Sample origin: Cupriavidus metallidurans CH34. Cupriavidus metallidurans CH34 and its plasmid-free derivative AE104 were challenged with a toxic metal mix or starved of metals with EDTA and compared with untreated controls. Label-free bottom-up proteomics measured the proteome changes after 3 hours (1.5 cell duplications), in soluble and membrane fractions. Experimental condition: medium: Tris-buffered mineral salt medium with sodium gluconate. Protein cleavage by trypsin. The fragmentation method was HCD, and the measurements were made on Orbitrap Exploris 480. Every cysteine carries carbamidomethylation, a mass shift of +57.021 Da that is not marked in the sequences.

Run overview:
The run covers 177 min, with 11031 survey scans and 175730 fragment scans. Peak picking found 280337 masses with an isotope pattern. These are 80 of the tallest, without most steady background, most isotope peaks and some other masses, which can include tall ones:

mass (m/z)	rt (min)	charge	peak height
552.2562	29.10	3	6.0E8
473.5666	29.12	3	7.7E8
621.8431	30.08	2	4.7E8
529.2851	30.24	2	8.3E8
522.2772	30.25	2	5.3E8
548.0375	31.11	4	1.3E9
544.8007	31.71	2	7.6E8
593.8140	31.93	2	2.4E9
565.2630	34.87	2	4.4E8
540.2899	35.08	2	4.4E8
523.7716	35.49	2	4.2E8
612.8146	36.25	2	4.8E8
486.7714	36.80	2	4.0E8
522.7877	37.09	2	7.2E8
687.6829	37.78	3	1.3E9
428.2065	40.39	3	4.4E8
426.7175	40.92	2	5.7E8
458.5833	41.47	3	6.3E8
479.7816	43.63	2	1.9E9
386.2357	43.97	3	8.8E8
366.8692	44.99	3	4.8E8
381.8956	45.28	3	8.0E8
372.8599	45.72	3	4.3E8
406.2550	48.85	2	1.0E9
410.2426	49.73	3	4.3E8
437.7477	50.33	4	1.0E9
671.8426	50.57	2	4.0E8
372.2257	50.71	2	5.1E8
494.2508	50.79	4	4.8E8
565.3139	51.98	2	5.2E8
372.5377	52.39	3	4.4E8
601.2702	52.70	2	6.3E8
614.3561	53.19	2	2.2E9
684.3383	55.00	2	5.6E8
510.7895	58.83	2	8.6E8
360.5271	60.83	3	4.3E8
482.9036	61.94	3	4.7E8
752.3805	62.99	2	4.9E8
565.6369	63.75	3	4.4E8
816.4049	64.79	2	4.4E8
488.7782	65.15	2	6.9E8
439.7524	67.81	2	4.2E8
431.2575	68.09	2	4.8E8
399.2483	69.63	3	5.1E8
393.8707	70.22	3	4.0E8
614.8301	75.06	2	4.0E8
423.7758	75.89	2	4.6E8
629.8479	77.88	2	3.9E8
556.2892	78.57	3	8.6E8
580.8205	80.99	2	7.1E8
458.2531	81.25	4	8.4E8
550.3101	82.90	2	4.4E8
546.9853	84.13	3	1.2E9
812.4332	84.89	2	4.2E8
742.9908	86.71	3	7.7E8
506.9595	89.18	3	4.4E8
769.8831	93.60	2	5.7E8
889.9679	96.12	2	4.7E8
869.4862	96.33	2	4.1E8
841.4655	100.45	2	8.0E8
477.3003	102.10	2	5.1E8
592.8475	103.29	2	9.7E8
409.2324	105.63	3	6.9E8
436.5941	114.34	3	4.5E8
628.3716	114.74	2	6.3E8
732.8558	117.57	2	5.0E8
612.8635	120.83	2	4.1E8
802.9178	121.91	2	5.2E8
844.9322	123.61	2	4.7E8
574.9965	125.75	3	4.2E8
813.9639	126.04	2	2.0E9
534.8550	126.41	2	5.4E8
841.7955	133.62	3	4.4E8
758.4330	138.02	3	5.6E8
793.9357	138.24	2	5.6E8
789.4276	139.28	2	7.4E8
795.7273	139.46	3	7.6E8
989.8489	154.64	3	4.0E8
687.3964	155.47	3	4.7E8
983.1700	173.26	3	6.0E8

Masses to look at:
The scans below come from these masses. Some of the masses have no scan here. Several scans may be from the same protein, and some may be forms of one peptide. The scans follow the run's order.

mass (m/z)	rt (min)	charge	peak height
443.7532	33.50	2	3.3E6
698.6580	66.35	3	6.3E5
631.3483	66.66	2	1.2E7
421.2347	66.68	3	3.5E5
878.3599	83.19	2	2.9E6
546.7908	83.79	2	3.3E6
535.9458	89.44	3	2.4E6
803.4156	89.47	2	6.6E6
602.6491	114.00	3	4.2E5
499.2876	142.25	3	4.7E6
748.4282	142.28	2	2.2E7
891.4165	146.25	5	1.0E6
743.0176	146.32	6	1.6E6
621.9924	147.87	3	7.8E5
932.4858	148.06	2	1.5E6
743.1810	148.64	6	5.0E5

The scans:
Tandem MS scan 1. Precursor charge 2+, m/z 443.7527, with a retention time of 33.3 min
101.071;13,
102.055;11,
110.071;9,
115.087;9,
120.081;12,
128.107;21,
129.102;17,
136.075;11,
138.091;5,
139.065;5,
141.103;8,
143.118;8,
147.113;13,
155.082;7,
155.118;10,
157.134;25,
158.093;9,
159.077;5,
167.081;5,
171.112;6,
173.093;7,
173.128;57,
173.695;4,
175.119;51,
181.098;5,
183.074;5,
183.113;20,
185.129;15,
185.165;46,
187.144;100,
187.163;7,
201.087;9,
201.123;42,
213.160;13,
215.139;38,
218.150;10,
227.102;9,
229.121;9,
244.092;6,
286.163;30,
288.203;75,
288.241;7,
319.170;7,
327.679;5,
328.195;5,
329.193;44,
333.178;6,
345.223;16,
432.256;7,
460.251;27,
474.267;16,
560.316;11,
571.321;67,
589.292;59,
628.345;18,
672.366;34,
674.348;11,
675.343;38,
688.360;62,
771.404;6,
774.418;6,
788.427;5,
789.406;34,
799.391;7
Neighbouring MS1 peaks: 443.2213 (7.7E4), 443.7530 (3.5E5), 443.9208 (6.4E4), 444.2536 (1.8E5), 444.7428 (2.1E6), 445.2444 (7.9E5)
Peak identities: 175.119 -> y1 | 345.223 -> y3 | 474.267 -> y4 | 571.321 -> y5 | 286.163 -> y5^2+ | 672.366 -> y6 | 215.139 -> b2 | 158.093 -> y1-NH3 | 328.195 -> y3-NH3 | 229.121 -> y4-NH3^2+ | 327.679 -> y6-H2O^2+ | 187.144 -> a2 | 102.055 -> Imm-E
Best match: TLTPEVAR (0.85)
From: Phosphomannomutase (cpsG, Q1LJT7)
Further peaks fit a co-eluting peptide: VTVEGDLR [z=2] - 201.123 -> b2 | 288.203 -> y2 | 460.251 -> y4 | 589.292 -> y5 | 688.360 -> y6 | 789.406 -> y7

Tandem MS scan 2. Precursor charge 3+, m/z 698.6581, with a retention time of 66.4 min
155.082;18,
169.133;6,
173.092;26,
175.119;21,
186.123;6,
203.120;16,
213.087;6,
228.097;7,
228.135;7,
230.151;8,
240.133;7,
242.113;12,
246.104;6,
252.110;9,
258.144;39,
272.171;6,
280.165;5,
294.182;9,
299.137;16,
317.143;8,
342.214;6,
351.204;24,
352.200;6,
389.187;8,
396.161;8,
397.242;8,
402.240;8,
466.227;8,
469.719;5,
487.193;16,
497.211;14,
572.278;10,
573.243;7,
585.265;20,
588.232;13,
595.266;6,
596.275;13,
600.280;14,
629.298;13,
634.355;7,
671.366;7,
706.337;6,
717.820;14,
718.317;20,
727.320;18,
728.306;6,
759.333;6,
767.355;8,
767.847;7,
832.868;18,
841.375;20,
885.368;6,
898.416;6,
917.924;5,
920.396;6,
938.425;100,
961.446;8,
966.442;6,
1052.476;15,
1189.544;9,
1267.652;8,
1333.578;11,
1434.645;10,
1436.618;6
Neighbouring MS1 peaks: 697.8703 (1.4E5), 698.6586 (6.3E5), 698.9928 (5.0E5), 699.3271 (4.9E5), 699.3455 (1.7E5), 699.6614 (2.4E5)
Peak identities: 294.182 -> y2 | 351.204 -> y3 | 466.227 -> y4 | 629.298 -> y5 | 841.375 -> y7 | 938.425 -> y8 | 469.719 -> y8^2+ | 1052.476 -> y9 | 1189.544 -> y10 | 595.266 -> y10^2+ | 1333.578 -> y12 | 1434.645 -> y13 | 717.820 -> y13^2+ | 767.355 -> y14^2+ | 832.868 -> y15^2+ | 917.924 -> y17^2+ | 961.446 -> y18^2+ | 173.092 -> b2 | 317.143 -> b4 | 155.082 -> b2-H2O | 242.113 -> b3-H2O | 299.137 -> b4-H2O | 213.087 -> internal PD | 240.133 -> internal SGI-H2O | 252.110 -> internal HN | 258.144 -> internal SGI | 389.187 -> internal SGIM | 396.161 -> internal GSHN | 588.232 -> internal PPDYN(+0.98) | 718.317 -> y13^2+ M+1
Best match: ATSGIMVTGSHNPPDYN(+0.98)GFK (0.99)
From: Phosphomannomutase (cpsG, Q1LJT7)

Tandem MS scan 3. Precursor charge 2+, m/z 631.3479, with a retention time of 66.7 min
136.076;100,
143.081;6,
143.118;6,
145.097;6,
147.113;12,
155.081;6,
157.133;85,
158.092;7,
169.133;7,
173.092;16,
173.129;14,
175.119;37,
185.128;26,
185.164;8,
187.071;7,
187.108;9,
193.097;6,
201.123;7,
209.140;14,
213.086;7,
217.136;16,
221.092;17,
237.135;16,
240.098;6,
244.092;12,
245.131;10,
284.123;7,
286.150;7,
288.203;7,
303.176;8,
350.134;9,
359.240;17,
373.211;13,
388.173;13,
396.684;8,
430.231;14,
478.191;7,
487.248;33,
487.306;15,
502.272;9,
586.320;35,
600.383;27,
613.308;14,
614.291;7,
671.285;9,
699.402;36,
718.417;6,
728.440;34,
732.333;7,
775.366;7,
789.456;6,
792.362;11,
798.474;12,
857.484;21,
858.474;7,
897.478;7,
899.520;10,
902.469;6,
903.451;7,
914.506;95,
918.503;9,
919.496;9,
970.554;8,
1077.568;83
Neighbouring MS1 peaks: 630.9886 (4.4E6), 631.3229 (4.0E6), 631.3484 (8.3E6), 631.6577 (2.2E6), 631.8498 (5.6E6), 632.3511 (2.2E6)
Peak identities: 175.119 -> y1 | 288.203 -> y2 | 359.240 -> y3 | 600.383 -> y5 | 728.440 -> y6 | 857.484 -> y7 | 914.506 -> y8 | 1077.568 -> y9 | 185.128 -> b2 | 903.451 -> b8 | 158.092 -> y1-NH3 | 897.478 -> y8-NH3 | 157.133 -> a2 | 187.071 -> internal GE | 193.097 -> internal YG-CO | 221.092 -> internal YG | 350.134 -> internal YGE | 478.191 -> internal YGEQ | 136.076 -> Imm-Y
Best match: AIYGEQIQALR (0.99)
From: Phosphomannomutase (cpsG, Q1LJT7)

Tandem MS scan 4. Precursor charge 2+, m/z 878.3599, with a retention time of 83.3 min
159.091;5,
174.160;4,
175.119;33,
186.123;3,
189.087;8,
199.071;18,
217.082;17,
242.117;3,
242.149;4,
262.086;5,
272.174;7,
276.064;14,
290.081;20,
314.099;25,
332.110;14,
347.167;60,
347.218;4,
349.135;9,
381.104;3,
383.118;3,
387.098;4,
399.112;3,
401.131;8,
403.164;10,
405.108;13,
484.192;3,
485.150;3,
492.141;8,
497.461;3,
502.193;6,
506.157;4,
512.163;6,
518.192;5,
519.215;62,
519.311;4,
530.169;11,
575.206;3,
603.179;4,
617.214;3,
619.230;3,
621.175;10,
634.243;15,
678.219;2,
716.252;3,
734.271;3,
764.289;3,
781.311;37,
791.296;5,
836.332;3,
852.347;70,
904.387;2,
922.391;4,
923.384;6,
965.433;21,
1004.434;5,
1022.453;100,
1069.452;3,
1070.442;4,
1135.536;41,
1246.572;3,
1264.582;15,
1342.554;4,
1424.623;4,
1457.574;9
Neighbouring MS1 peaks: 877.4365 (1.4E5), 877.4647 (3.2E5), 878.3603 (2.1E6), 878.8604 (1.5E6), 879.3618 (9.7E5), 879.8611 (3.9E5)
Peak identities: 175.119 -> y1 | 347.167 -> y3 | 519.215 -> y5 | 634.243 -> y6 | 781.311 -> y7 | 852.347 -> y8 | 965.433 -> y9 | 1022.453 -> y10 | 1135.536 -> y11 | 1264.582 -> y12 | 1424.623 -> y13 | 217.082 -> b2 | 332.110 -> b3 | 492.141 -> b4 | 621.175 -> b5 | 734.271 -> b6 | 791.296 -> b7 | 502.193 -> y5-NH3 | 617.214 -> y6-NH3 | 764.289 -> y7-NH3 | 1004.434 -> y10-H2O | 1246.572 -> y12-H2O | 199.071 -> b2-H2O | 314.099 -> b3-H2O | 603.179 -> b5-H2O | 716.252 -> b6-H2O | 189.087 -> a2 | 242.149 -> internal GLA | 262.086 -> internal CE-CO | 276.064 -> internal DC | 290.081 -> internal CE | 387.098 -> internal DCE-H2O | 403.164 -> internal CEL | 405.108 -> internal DCE | 506.157 -> internal TDCE | 518.192 -> internal DCEL
Best match: DTDCELGLAFDGDGDR (0.99)
From: Phosphomannomutase (cpsG, Q1LJT7)

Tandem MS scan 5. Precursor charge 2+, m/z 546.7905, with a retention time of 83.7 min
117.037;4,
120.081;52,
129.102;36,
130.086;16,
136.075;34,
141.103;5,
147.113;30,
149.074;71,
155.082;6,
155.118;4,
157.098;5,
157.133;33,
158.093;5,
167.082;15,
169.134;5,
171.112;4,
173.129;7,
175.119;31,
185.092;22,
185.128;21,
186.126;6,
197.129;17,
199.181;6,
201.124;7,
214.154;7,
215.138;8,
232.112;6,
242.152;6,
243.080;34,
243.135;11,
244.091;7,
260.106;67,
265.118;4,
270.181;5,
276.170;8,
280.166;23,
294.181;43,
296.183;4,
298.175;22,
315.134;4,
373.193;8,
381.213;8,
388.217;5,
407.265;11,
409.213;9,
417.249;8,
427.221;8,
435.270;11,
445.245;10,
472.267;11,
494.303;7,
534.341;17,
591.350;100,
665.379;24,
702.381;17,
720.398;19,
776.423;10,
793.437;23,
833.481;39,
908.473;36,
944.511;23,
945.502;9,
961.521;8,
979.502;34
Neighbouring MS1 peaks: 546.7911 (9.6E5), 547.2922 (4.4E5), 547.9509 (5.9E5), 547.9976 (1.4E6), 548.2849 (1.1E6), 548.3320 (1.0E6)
Peak identities: 147.113 -> y1 | 294.181 -> y2 | 407.265 -> y3 | 494.303 -> y4 | 591.350 -> y5 | 296.183 -> y5^2+ | 720.398 -> y6 | 833.481 -> y7 | 417.249 -> y7^2+ | 961.521 -> y8 | 260.106 -> b2 | 373.193 -> b3 | 129.102 -> y1-H2O | 130.086 -> y1-NH3 | 276.170 -> y2-H2O | 702.381 -> y6-H2O | 944.511 -> y8-NH3 | 472.267 -> y8-H2O^2+ | 243.080 -> b2-NH3 | 232.112 -> a2 | 157.098 -> internal PS-CO | 167.082 -> internal PS-H2O | 173.129 -> internal SI-CO | 185.092 -> internal PS | 201.124 -> internal SI | 214.154 -> internal QI-CO | 215.138 -> internal IE-CO | 242.152 -> internal QI | 243.135 -> internal IE | 280.166 -> internal PSI-H2O | 298.175 -> internal PSI | 427.221 -> internal IEPS | 445.245 -> internal PSIF | 120.081 -> Imm-F
Best match: MQIEPSIFK (0.99)
From: Phosphomannomutase (cpsG, Q1LJT7)

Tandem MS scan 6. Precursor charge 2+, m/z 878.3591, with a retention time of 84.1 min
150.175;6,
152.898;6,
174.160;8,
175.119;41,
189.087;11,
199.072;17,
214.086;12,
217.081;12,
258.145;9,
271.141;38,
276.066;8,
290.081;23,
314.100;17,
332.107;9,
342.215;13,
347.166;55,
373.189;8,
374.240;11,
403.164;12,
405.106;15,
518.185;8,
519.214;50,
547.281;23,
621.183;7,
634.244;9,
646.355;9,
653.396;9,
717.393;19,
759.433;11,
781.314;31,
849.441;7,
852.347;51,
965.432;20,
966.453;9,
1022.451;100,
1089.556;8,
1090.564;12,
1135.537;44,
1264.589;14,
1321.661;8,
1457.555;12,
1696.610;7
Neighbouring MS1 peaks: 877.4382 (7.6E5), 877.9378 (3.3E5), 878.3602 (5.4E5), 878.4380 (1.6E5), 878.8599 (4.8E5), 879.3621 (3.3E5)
Same precursor as scan 4. Shared peaks include that scan's y5, y6, y7, y8, y9, y10, y11 and y12.
Peak identities: 175.119 -> y1 | 347.166 -> y3 | 519.214 -> y5 | 634.244 -> y6 | 781.314 -> y7 | 852.347 -> y8 | 965.432 -> y9 | 1022.451 -> y10 | 1135.537 -> y11 | 1264.589 -> y12 | 217.081 -> b2 | 332.107 -> b3 | 621.183 -> b5 | 199.072 -> b2-H2O | 314.100 -> b3-H2O | 189.087 -> a2 | 276.066 -> internal DC | 290.081 -> internal CE | 403.164 -> internal CEL | 405.106 -> internal DCE
Best match: DTDCELGLAFDGDGDR (0.99)
From: Phosphomannomutase (cpsG, Q1LJT7)
Further peaks fit a co-eluting peptide: VGNVFM(+15.99)IGSDPM(+15.99)VVQK [z=2] - 271.141 -> b3 | 374.240 -> y3 | 717.393 -> y6 | 1089.556 -> y10

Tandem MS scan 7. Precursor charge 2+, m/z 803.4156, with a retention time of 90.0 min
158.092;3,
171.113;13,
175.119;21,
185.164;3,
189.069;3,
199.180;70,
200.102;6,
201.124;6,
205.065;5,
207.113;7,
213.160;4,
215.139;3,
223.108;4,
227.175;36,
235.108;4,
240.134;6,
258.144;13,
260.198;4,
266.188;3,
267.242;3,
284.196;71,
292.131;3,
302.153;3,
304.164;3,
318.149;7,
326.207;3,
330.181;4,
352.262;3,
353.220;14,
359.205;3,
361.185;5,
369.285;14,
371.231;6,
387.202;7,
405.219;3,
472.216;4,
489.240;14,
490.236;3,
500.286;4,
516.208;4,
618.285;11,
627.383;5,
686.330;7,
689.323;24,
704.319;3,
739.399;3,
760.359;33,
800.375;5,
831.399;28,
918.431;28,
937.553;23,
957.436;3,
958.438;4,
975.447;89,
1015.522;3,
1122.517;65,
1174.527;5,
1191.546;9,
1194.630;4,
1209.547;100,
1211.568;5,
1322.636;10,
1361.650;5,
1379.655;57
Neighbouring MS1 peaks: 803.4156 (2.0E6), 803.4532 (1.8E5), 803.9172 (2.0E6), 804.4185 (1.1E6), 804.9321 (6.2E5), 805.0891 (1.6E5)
Peak identities: 175.119 -> y1 | 304.164 -> y2 | 361.185 -> y3 | 489.240 -> y4 | 618.285 -> y5 | 689.323 -> y6 | 760.359 -> y7 | 831.399 -> y8 | 918.431 -> y9 | 975.447 -> y10 | 1122.517 -> y11 | 1209.547 -> y12 | 1322.636 -> y13 | 1379.655 -> y14 | 227.175 -> b2 | 284.196 -> b3 | 158.092 -> y1-NH3 | 472.216 -> y4-NH3 | 957.436 -> y10-H2O | 1191.546 -> y12-H2O | 1361.650 -> y14-H2O | 266.188 -> b3-H2O | 199.180 -> a2 | 171.113 -> internal IG | 201.124 -> internal LS | 207.113 -> internal SF-CO | 235.108 -> internal SF | 240.134 -> internal GLS-H2O | 258.144 -> internal GLS | 292.131 -> internal SFG | 371.231 -> internal IGLS
Best match: LIGLSFGSAAAEQGER (0.99)
From: Phosphomannomutase (cpsG, Q1LJT7)

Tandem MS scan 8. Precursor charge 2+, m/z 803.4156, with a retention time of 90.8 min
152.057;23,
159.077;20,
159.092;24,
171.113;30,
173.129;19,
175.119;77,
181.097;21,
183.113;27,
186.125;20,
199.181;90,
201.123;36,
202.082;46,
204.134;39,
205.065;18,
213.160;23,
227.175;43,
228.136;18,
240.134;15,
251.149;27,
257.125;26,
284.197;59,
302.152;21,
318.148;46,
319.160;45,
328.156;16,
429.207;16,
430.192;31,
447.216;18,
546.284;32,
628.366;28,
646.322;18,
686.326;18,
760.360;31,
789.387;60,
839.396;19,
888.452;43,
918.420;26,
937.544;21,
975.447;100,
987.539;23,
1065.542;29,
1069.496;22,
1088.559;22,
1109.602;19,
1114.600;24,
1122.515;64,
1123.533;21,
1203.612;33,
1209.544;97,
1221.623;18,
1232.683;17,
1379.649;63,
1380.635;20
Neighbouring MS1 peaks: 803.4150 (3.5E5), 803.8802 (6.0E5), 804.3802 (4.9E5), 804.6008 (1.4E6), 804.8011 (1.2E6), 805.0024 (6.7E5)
The same precursor as scan 7. Recurring here: scan 7's b3, y1, y7, y9, y10, y11, y12 and y14.
Peak identities: 175.119 -> y1 | 760.360 -> y7 | 918.420 -> y9 | 975.447 -> y10 | 1122.515 -> y11 | 1209.544 -> y12 | 1379.649 -> y14 | 227.175 -> b2 | 284.197 -> b3 | 199.181 -> a2
Best match: LIGLSFGSAAAEQGER (0.99)
From: Phosphomannomutase (cpsG, Q1LJT7)

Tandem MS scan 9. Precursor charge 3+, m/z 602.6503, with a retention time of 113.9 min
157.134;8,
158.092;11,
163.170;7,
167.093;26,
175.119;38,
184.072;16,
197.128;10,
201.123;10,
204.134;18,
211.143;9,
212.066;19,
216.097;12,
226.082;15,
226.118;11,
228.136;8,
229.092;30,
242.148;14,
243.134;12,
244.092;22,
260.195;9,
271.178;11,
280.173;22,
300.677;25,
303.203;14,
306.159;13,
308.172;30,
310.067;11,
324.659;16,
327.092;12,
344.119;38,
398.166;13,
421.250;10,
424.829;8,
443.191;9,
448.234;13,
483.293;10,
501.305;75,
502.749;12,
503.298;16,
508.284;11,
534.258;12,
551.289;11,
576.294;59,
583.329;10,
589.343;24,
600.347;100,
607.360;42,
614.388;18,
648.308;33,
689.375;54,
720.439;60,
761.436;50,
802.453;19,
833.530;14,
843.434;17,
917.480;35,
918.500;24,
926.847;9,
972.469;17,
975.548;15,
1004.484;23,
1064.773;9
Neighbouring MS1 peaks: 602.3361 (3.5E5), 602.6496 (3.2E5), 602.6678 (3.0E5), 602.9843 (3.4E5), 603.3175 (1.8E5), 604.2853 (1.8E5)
Peak identities: 175.119 -> y1 | 448.234 -> y3 | 576.294 -> y4 | 689.375 -> y5 | 802.453 -> y6 | 917.480 -> y7 | 306.159 -> b3 | 534.258 -> b5 | 648.308 -> b6 | 324.659 -> b6^2+ | 1004.484 -> b9 | 502.749 -> b9^2+ | 158.092 -> y1-NH3 | 271.178 -> y2-NH3 | 308.172 -> internal AHV
Best match: PAHVENLQDLIQCLR (0.99)
From: Phosphomannomutase (cpsG, Q1LJT7)

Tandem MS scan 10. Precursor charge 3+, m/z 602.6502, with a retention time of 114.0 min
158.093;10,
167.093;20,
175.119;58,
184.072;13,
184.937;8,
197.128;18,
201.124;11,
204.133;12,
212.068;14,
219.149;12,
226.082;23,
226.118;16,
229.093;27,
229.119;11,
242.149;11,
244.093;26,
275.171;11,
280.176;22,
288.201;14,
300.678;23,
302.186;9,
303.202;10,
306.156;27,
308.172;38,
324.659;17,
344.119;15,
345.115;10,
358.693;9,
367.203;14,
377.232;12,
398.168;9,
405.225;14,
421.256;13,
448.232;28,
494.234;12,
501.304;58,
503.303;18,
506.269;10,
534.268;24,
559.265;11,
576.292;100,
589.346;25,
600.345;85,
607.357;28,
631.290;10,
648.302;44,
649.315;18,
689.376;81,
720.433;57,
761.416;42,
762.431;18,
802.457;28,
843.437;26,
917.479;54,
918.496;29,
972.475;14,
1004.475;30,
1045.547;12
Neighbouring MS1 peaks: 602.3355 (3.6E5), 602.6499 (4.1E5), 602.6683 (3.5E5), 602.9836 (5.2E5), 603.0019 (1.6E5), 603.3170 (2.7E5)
Same precursor as scan 9 and at about the same time. The peaks in common include scan 9's b6^2+, b9, y1, y3, y4, y5, y6 and y7.
Peak identities: 175.119 -> y1 | 288.201 -> y2 | 448.232 -> y3 | 576.292 -> y4 | 689.376 -> y5 | 802.457 -> y6 | 917.479 -> y7 | 1045.547 -> y8 | 306.156 -> b3 | 405.225 -> b4 | 534.268 -> b5 | 648.302 -> b6 | 324.659 -> b6^2+ | 1004.475 -> b9 | 158.093 -> y1-NH3 | 559.265 -> y4-NH3 | 631.290 -> b6-NH3 | 494.234 -> b9-NH3^2+ | 377.232 -> a4 | 506.269 -> a5 | 201.124 -> internal VE-CO | 226.082 -> internal EN-H2O | 229.119 -> internal VE | 242.149 -> internal LQ | 244.093 -> internal EN | 308.172 -> internal AHV
Best match: PAHVENLQDLIQCLR (0.99)
From: Phosphomannomutase (cpsG, Q1LJT7)

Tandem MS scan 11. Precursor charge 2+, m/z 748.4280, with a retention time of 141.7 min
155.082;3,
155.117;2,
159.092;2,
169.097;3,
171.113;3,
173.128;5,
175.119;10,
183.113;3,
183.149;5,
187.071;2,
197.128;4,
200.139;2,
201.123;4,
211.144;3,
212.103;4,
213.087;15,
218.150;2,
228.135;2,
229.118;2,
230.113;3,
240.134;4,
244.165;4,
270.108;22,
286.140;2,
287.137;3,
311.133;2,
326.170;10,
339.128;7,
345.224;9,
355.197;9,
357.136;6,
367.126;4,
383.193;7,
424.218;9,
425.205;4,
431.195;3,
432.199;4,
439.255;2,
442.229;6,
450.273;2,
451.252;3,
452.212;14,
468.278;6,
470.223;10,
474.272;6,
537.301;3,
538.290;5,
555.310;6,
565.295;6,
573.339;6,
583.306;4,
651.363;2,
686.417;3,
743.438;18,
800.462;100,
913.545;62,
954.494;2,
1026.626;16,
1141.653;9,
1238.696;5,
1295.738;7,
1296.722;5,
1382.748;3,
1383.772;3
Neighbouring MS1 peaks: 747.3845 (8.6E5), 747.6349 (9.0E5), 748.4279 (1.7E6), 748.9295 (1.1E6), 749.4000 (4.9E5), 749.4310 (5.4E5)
Peak identities: 175.119 -> y1 | 345.224 -> y3 | 474.272 -> y4 | 573.339 -> y5 | 686.417 -> y6 | 743.438 -> y7 | 800.462 -> y8 | 913.545 -> y9 | 1026.626 -> y10 | 1141.653 -> y11 | 1238.696 -> y12 | 1295.738 -> y13 | 1382.748 -> y14 | 201.123 -> b2 | 355.197 -> b4 | 470.223 -> b5 | 583.306 -> b6 | 183.113 -> b2-H2O | 240.134 -> b3-H2O | 452.212 -> b5-H2O | 565.295 -> b6-H2O | 173.128 -> a2 | 442.229 -> a5 | 555.310 -> a6 | 155.082 -> internal GP | 171.113 -> internal LG | 187.071 -> internal EG | 213.087 -> internal PD | 228.135 -> internal LGG | 229.118 -> internal DL | 270.108 -> internal GPD | 286.140 -> internal VEG | 326.170 -> internal PDL | 357.136 -> internal SGPD | 383.193 -> internal GPDL | 439.255 -> internal PDLL
Best match: LSGPDLLGGLVEGLR (0.99)
From: Phosphomannomutase (cpsG, Q1LJT7)

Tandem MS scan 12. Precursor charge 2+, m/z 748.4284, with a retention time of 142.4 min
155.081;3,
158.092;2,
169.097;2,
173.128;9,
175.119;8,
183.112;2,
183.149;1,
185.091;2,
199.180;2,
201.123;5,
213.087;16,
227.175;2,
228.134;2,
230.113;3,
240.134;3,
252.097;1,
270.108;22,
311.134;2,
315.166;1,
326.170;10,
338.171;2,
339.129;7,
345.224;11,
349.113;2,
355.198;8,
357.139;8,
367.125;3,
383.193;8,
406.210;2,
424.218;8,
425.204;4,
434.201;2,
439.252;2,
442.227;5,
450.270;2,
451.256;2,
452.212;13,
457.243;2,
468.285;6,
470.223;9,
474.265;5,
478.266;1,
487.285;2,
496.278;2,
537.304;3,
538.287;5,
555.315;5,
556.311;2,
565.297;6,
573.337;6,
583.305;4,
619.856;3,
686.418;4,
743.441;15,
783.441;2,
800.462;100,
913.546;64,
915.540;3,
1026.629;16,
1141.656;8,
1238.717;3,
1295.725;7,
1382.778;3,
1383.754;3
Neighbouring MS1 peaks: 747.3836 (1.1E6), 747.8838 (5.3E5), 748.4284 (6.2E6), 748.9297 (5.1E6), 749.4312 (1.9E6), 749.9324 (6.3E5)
The same precursor as scan 11. The peaks in common include that scan's y6, y7, y8, y9, y10, y11, y12 and y13.
Peak identities: 175.119 -> y1 | 345.224 -> y3 | 474.265 -> y4 | 573.337 -> y5 | 686.418 -> y6 | 743.441 -> y7 | 800.462 -> y8 | 913.546 -> y9 | 1026.629 -> y10 | 1141.656 -> y11 | 1238.717 -> y12 | 619.856 -> y12^2+ | 1295.725 -> y13 | 201.123 -> b2 | 355.198 -> b4 | 470.223 -> b5 | 583.305 -> b6 | 158.092 -> y1-NH3 | 457.243 -> y4-NH3 | 556.311 -> y5-NH3 | 783.441 -> y8-NH3 | 183.112 -> b2-H2O | 240.134 -> b3-H2O | 452.212 -> b5-H2O | 565.297 -> b6-H2O | 173.128 -> a2 | 442.227 -> a5 | 555.315 -> a6 | 155.081 -> internal GP | 185.091 -> internal PD-CO | 199.180 -> internal LL-CO | 213.087 -> internal PD | 227.175 -> internal LL | 228.134 -> internal LGG | 270.108 -> internal GPD | 326.170 -> internal PDL | 357.139 -> internal SGPD | 383.193 -> internal GPDL | 439.252 -> internal PDLL | 496.278 -> internal PDLLG
Best match: LSGPDLLGGLVEGLR (0.99)
From: Phosphomannomutase (cpsG, Q1LJT7)

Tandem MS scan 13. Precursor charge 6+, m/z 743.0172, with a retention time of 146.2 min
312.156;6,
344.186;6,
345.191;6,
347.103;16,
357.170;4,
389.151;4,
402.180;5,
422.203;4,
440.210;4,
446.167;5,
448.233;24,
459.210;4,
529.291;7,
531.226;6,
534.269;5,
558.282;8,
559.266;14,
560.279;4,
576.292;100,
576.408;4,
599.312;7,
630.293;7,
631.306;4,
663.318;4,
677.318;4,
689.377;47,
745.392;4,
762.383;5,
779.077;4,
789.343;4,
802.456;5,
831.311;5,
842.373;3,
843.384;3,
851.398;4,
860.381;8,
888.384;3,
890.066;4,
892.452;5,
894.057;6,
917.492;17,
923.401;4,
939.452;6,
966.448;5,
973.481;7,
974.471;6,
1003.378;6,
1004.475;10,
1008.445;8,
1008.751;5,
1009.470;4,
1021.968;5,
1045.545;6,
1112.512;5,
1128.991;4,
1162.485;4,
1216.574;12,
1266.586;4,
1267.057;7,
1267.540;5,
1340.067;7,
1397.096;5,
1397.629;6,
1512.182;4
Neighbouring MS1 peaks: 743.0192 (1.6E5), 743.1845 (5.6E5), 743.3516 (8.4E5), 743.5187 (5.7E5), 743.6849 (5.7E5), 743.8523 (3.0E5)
Against scan 9, this peptide measures about 2647.13 Da heavier. The peaks in common include that scan's y3, y4, y5, y6 and y7.
Peak identities: 448.233 -> y3 | 576.292 -> y4 | 689.377 -> y5 | 345.191 -> y5^2+ | 802.456 -> y6 | 917.492 -> y7 | 1045.545 -> y8 | 402.180 -> b4 | 531.226 -> b5 | 630.293 -> b6 | 860.381 -> b8 | 1267.057 -> b22^2+ | 558.282 -> y4-H2O | 559.266 -> y4-NH3 | 842.373 -> b8-H2O | 347.103 -> internal GCE | 389.151 -> internal CEV | 446.167 -> internal GCEV | 459.210 -> internal EVTE | 534.269 -> internal PAHVE | 843.384 -> b8-H2O M+1
Best match: ALGCEVTELFCDVDGHFPNHHPDPAHVENLQDLIQCLR (0.90)
From: Phosphomannomutase (cpsG, Q1LJT7)

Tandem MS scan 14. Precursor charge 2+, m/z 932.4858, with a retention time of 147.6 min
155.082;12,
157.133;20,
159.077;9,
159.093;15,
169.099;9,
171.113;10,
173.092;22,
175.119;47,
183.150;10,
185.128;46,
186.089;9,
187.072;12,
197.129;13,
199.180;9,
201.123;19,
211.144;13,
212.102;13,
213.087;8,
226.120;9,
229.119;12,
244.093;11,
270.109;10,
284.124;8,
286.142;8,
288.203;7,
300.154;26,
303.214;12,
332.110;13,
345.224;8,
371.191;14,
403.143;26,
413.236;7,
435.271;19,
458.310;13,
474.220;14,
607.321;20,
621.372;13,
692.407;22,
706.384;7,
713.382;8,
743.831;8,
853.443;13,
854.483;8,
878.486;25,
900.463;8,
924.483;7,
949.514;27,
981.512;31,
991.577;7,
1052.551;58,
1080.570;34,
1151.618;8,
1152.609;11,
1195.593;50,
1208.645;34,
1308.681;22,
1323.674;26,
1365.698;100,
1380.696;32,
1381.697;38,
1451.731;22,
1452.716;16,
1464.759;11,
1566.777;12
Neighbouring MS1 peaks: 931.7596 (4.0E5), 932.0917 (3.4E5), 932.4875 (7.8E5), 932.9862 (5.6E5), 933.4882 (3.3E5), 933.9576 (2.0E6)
Peak identities: 175.119 -> y1 | 435.271 -> y3 | 607.321 -> y5 | 706.384 -> y6 | 853.443 -> y7 | 924.483 -> y8 | 981.512 -> y9 | 1052.551 -> y10 | 1151.618 -> y11 | 1208.645 -> y12 | 1323.674 -> y13 | 1380.696 -> y14 | 1451.731 -> y15 | 1566.777 -> y16 | 185.128 -> b2 | 413.236 -> b4 | 157.133 -> a2 | 244.093 -> internal DAG | 300.154 -> internal ALD | 371.191 -> internal ALDA | 1381.697 -> y14 M+1
Best match: IALDAGN(+0.98)GVAGAFVGDLFR (0.98)
From: Phosphomannomutase (cpsG, Q1LJT7)

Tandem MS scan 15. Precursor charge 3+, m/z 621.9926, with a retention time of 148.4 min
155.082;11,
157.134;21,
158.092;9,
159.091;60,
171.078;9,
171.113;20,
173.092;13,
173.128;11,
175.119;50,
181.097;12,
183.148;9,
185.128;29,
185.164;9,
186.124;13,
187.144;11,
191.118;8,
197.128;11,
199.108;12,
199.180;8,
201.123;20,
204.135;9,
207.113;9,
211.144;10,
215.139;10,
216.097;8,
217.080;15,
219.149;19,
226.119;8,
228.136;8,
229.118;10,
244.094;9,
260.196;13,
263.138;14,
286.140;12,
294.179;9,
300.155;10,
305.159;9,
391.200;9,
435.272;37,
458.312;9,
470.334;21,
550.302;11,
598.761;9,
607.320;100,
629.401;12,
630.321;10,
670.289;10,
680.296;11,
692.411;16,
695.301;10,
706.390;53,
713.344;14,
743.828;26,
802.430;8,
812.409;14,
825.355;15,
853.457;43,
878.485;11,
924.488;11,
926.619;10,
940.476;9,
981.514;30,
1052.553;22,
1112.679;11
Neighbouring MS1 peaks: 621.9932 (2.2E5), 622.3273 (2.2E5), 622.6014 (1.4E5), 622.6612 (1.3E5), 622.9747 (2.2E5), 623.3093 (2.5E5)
Same neutral mass as scan 14, at another charge. Shared peaks include that scan's y1, y3, y5, y6, y7, y8, y9 and y10.
Peak identities: 175.119 -> y1 | 435.272 -> y3 | 550.302 -> y4 | 607.320 -> y5 | 706.390 -> y6 | 853.457 -> y7 | 924.488 -> y8 | 981.514 -> y9 | 1052.553 -> y10 | 185.128 -> b2 | 713.344 -> b8 | 812.409 -> b9 | 940.476 -> b11 | 158.092 -> y1-NH3 | 305.159 -> y2-NH3 | 157.134 -> a2 | 171.113 -> internal VA | 201.123 -> internal LD-CO | 228.136 -> internal GVA | 229.118 -> internal LD | 244.094 -> internal DAG | 286.140 -> internal GDL | 300.155 -> internal ALD
Best match: IALDAGN(+0.98)GVAGAFVGDLFR (0.90)
From: Phosphomannomutase (cpsG, Q1LJT7)

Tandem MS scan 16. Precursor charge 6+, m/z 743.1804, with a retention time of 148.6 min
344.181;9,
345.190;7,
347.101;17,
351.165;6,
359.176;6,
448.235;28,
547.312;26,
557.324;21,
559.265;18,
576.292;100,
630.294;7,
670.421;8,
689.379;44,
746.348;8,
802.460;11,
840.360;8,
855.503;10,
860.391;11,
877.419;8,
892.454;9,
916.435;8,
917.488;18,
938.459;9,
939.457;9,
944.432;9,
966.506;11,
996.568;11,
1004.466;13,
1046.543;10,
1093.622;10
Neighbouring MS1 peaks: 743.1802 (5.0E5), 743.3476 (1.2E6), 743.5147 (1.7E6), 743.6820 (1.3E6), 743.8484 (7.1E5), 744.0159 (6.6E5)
Peak identities: 448.235 -> y3 | 576.292 -> y4 | 689.379 -> y5 | 345.190 -> y5^2+ | 802.460 -> y6 | 917.488 -> y7 | 630.294 -> b6 | 860.391 -> b8 | 559.265 -> y4-NH3 | 344.181 -> internal TEL | 347.101 -> internal GCE
Best match: ALGCEVTELFCDVDGHFPNHHPDPAHVEN(+0.98)LQDLIQCLR (0.15); else ALGCEVTELFCDVDGHFPNHHPDPAHVENLQ(+0.98)DLIQCLR (0.15); else ALGCEVTELFCDVDGHFPNHHPDPAHVENLQDLIQCLR picked at isotope +1 (0.15); else ALGCEVTELFCDVDGHFPN(+0.98)HHPDPAHVENLQDLIQCLR (0.15)
From: Phosphomannomutase (cpsG, Q1LJT7), if the peptide is right

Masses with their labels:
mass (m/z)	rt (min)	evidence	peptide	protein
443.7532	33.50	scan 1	TLTPEVAR	cpsG
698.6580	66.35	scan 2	ATSGIMVTGSHNPPDYN(+0.98)GFK	cpsG
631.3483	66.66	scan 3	AIYGEQIQALR	cpsG
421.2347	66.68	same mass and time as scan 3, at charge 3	AIYGEQIQALR	cpsG
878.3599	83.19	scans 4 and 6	DTDCELGLAFDGDGDR	cpsG
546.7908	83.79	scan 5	MQIEPSIFK	cpsG
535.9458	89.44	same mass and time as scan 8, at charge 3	LIGLSFGSAAAEQGER	cpsG
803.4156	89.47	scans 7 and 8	LIGLSFGSAAAEQGER	cpsG
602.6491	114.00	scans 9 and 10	PAHVENLQDLIQCLR	cpsG
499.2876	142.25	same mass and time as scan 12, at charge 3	LSGPDLLGGLVEGLR	cpsG
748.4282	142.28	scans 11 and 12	LSGPDLLGGLVEGLR	cpsG
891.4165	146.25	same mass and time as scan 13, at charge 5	ALGCEVTELFCDVDGHFPNHHPDPAHVENLQDLIQCLR	cpsG
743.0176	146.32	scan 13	ALGCEVTELFCDVDGHFPNHHPDPAHVENLQDLIQCLR	cpsG
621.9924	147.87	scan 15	IALDAGN(+0.98)GVAGAFVGDLFR	cpsG
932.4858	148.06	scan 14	IALDAGN(+0.98)GVAGAFVGDLFR	cpsG
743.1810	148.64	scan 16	ALGCEVTELFCDVDGHFPNHHPDPAHVEN(+0.98)LQDLIQCLR (only a guess)	cpsG, if the peptide is right

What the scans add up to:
- Scans 1, 2, 3, 4, 5, 6, 7, 8, 9, 10, 11, 12, 13, 14 and 15: 10 peptides of Phosphomannomutase (cpsG, Q1LJT7). These scans cover residues 1-9, 20-43, 53-67, 97-116, 123-133 and 173-245 of its 461 residues. Scan 16 may belong here too.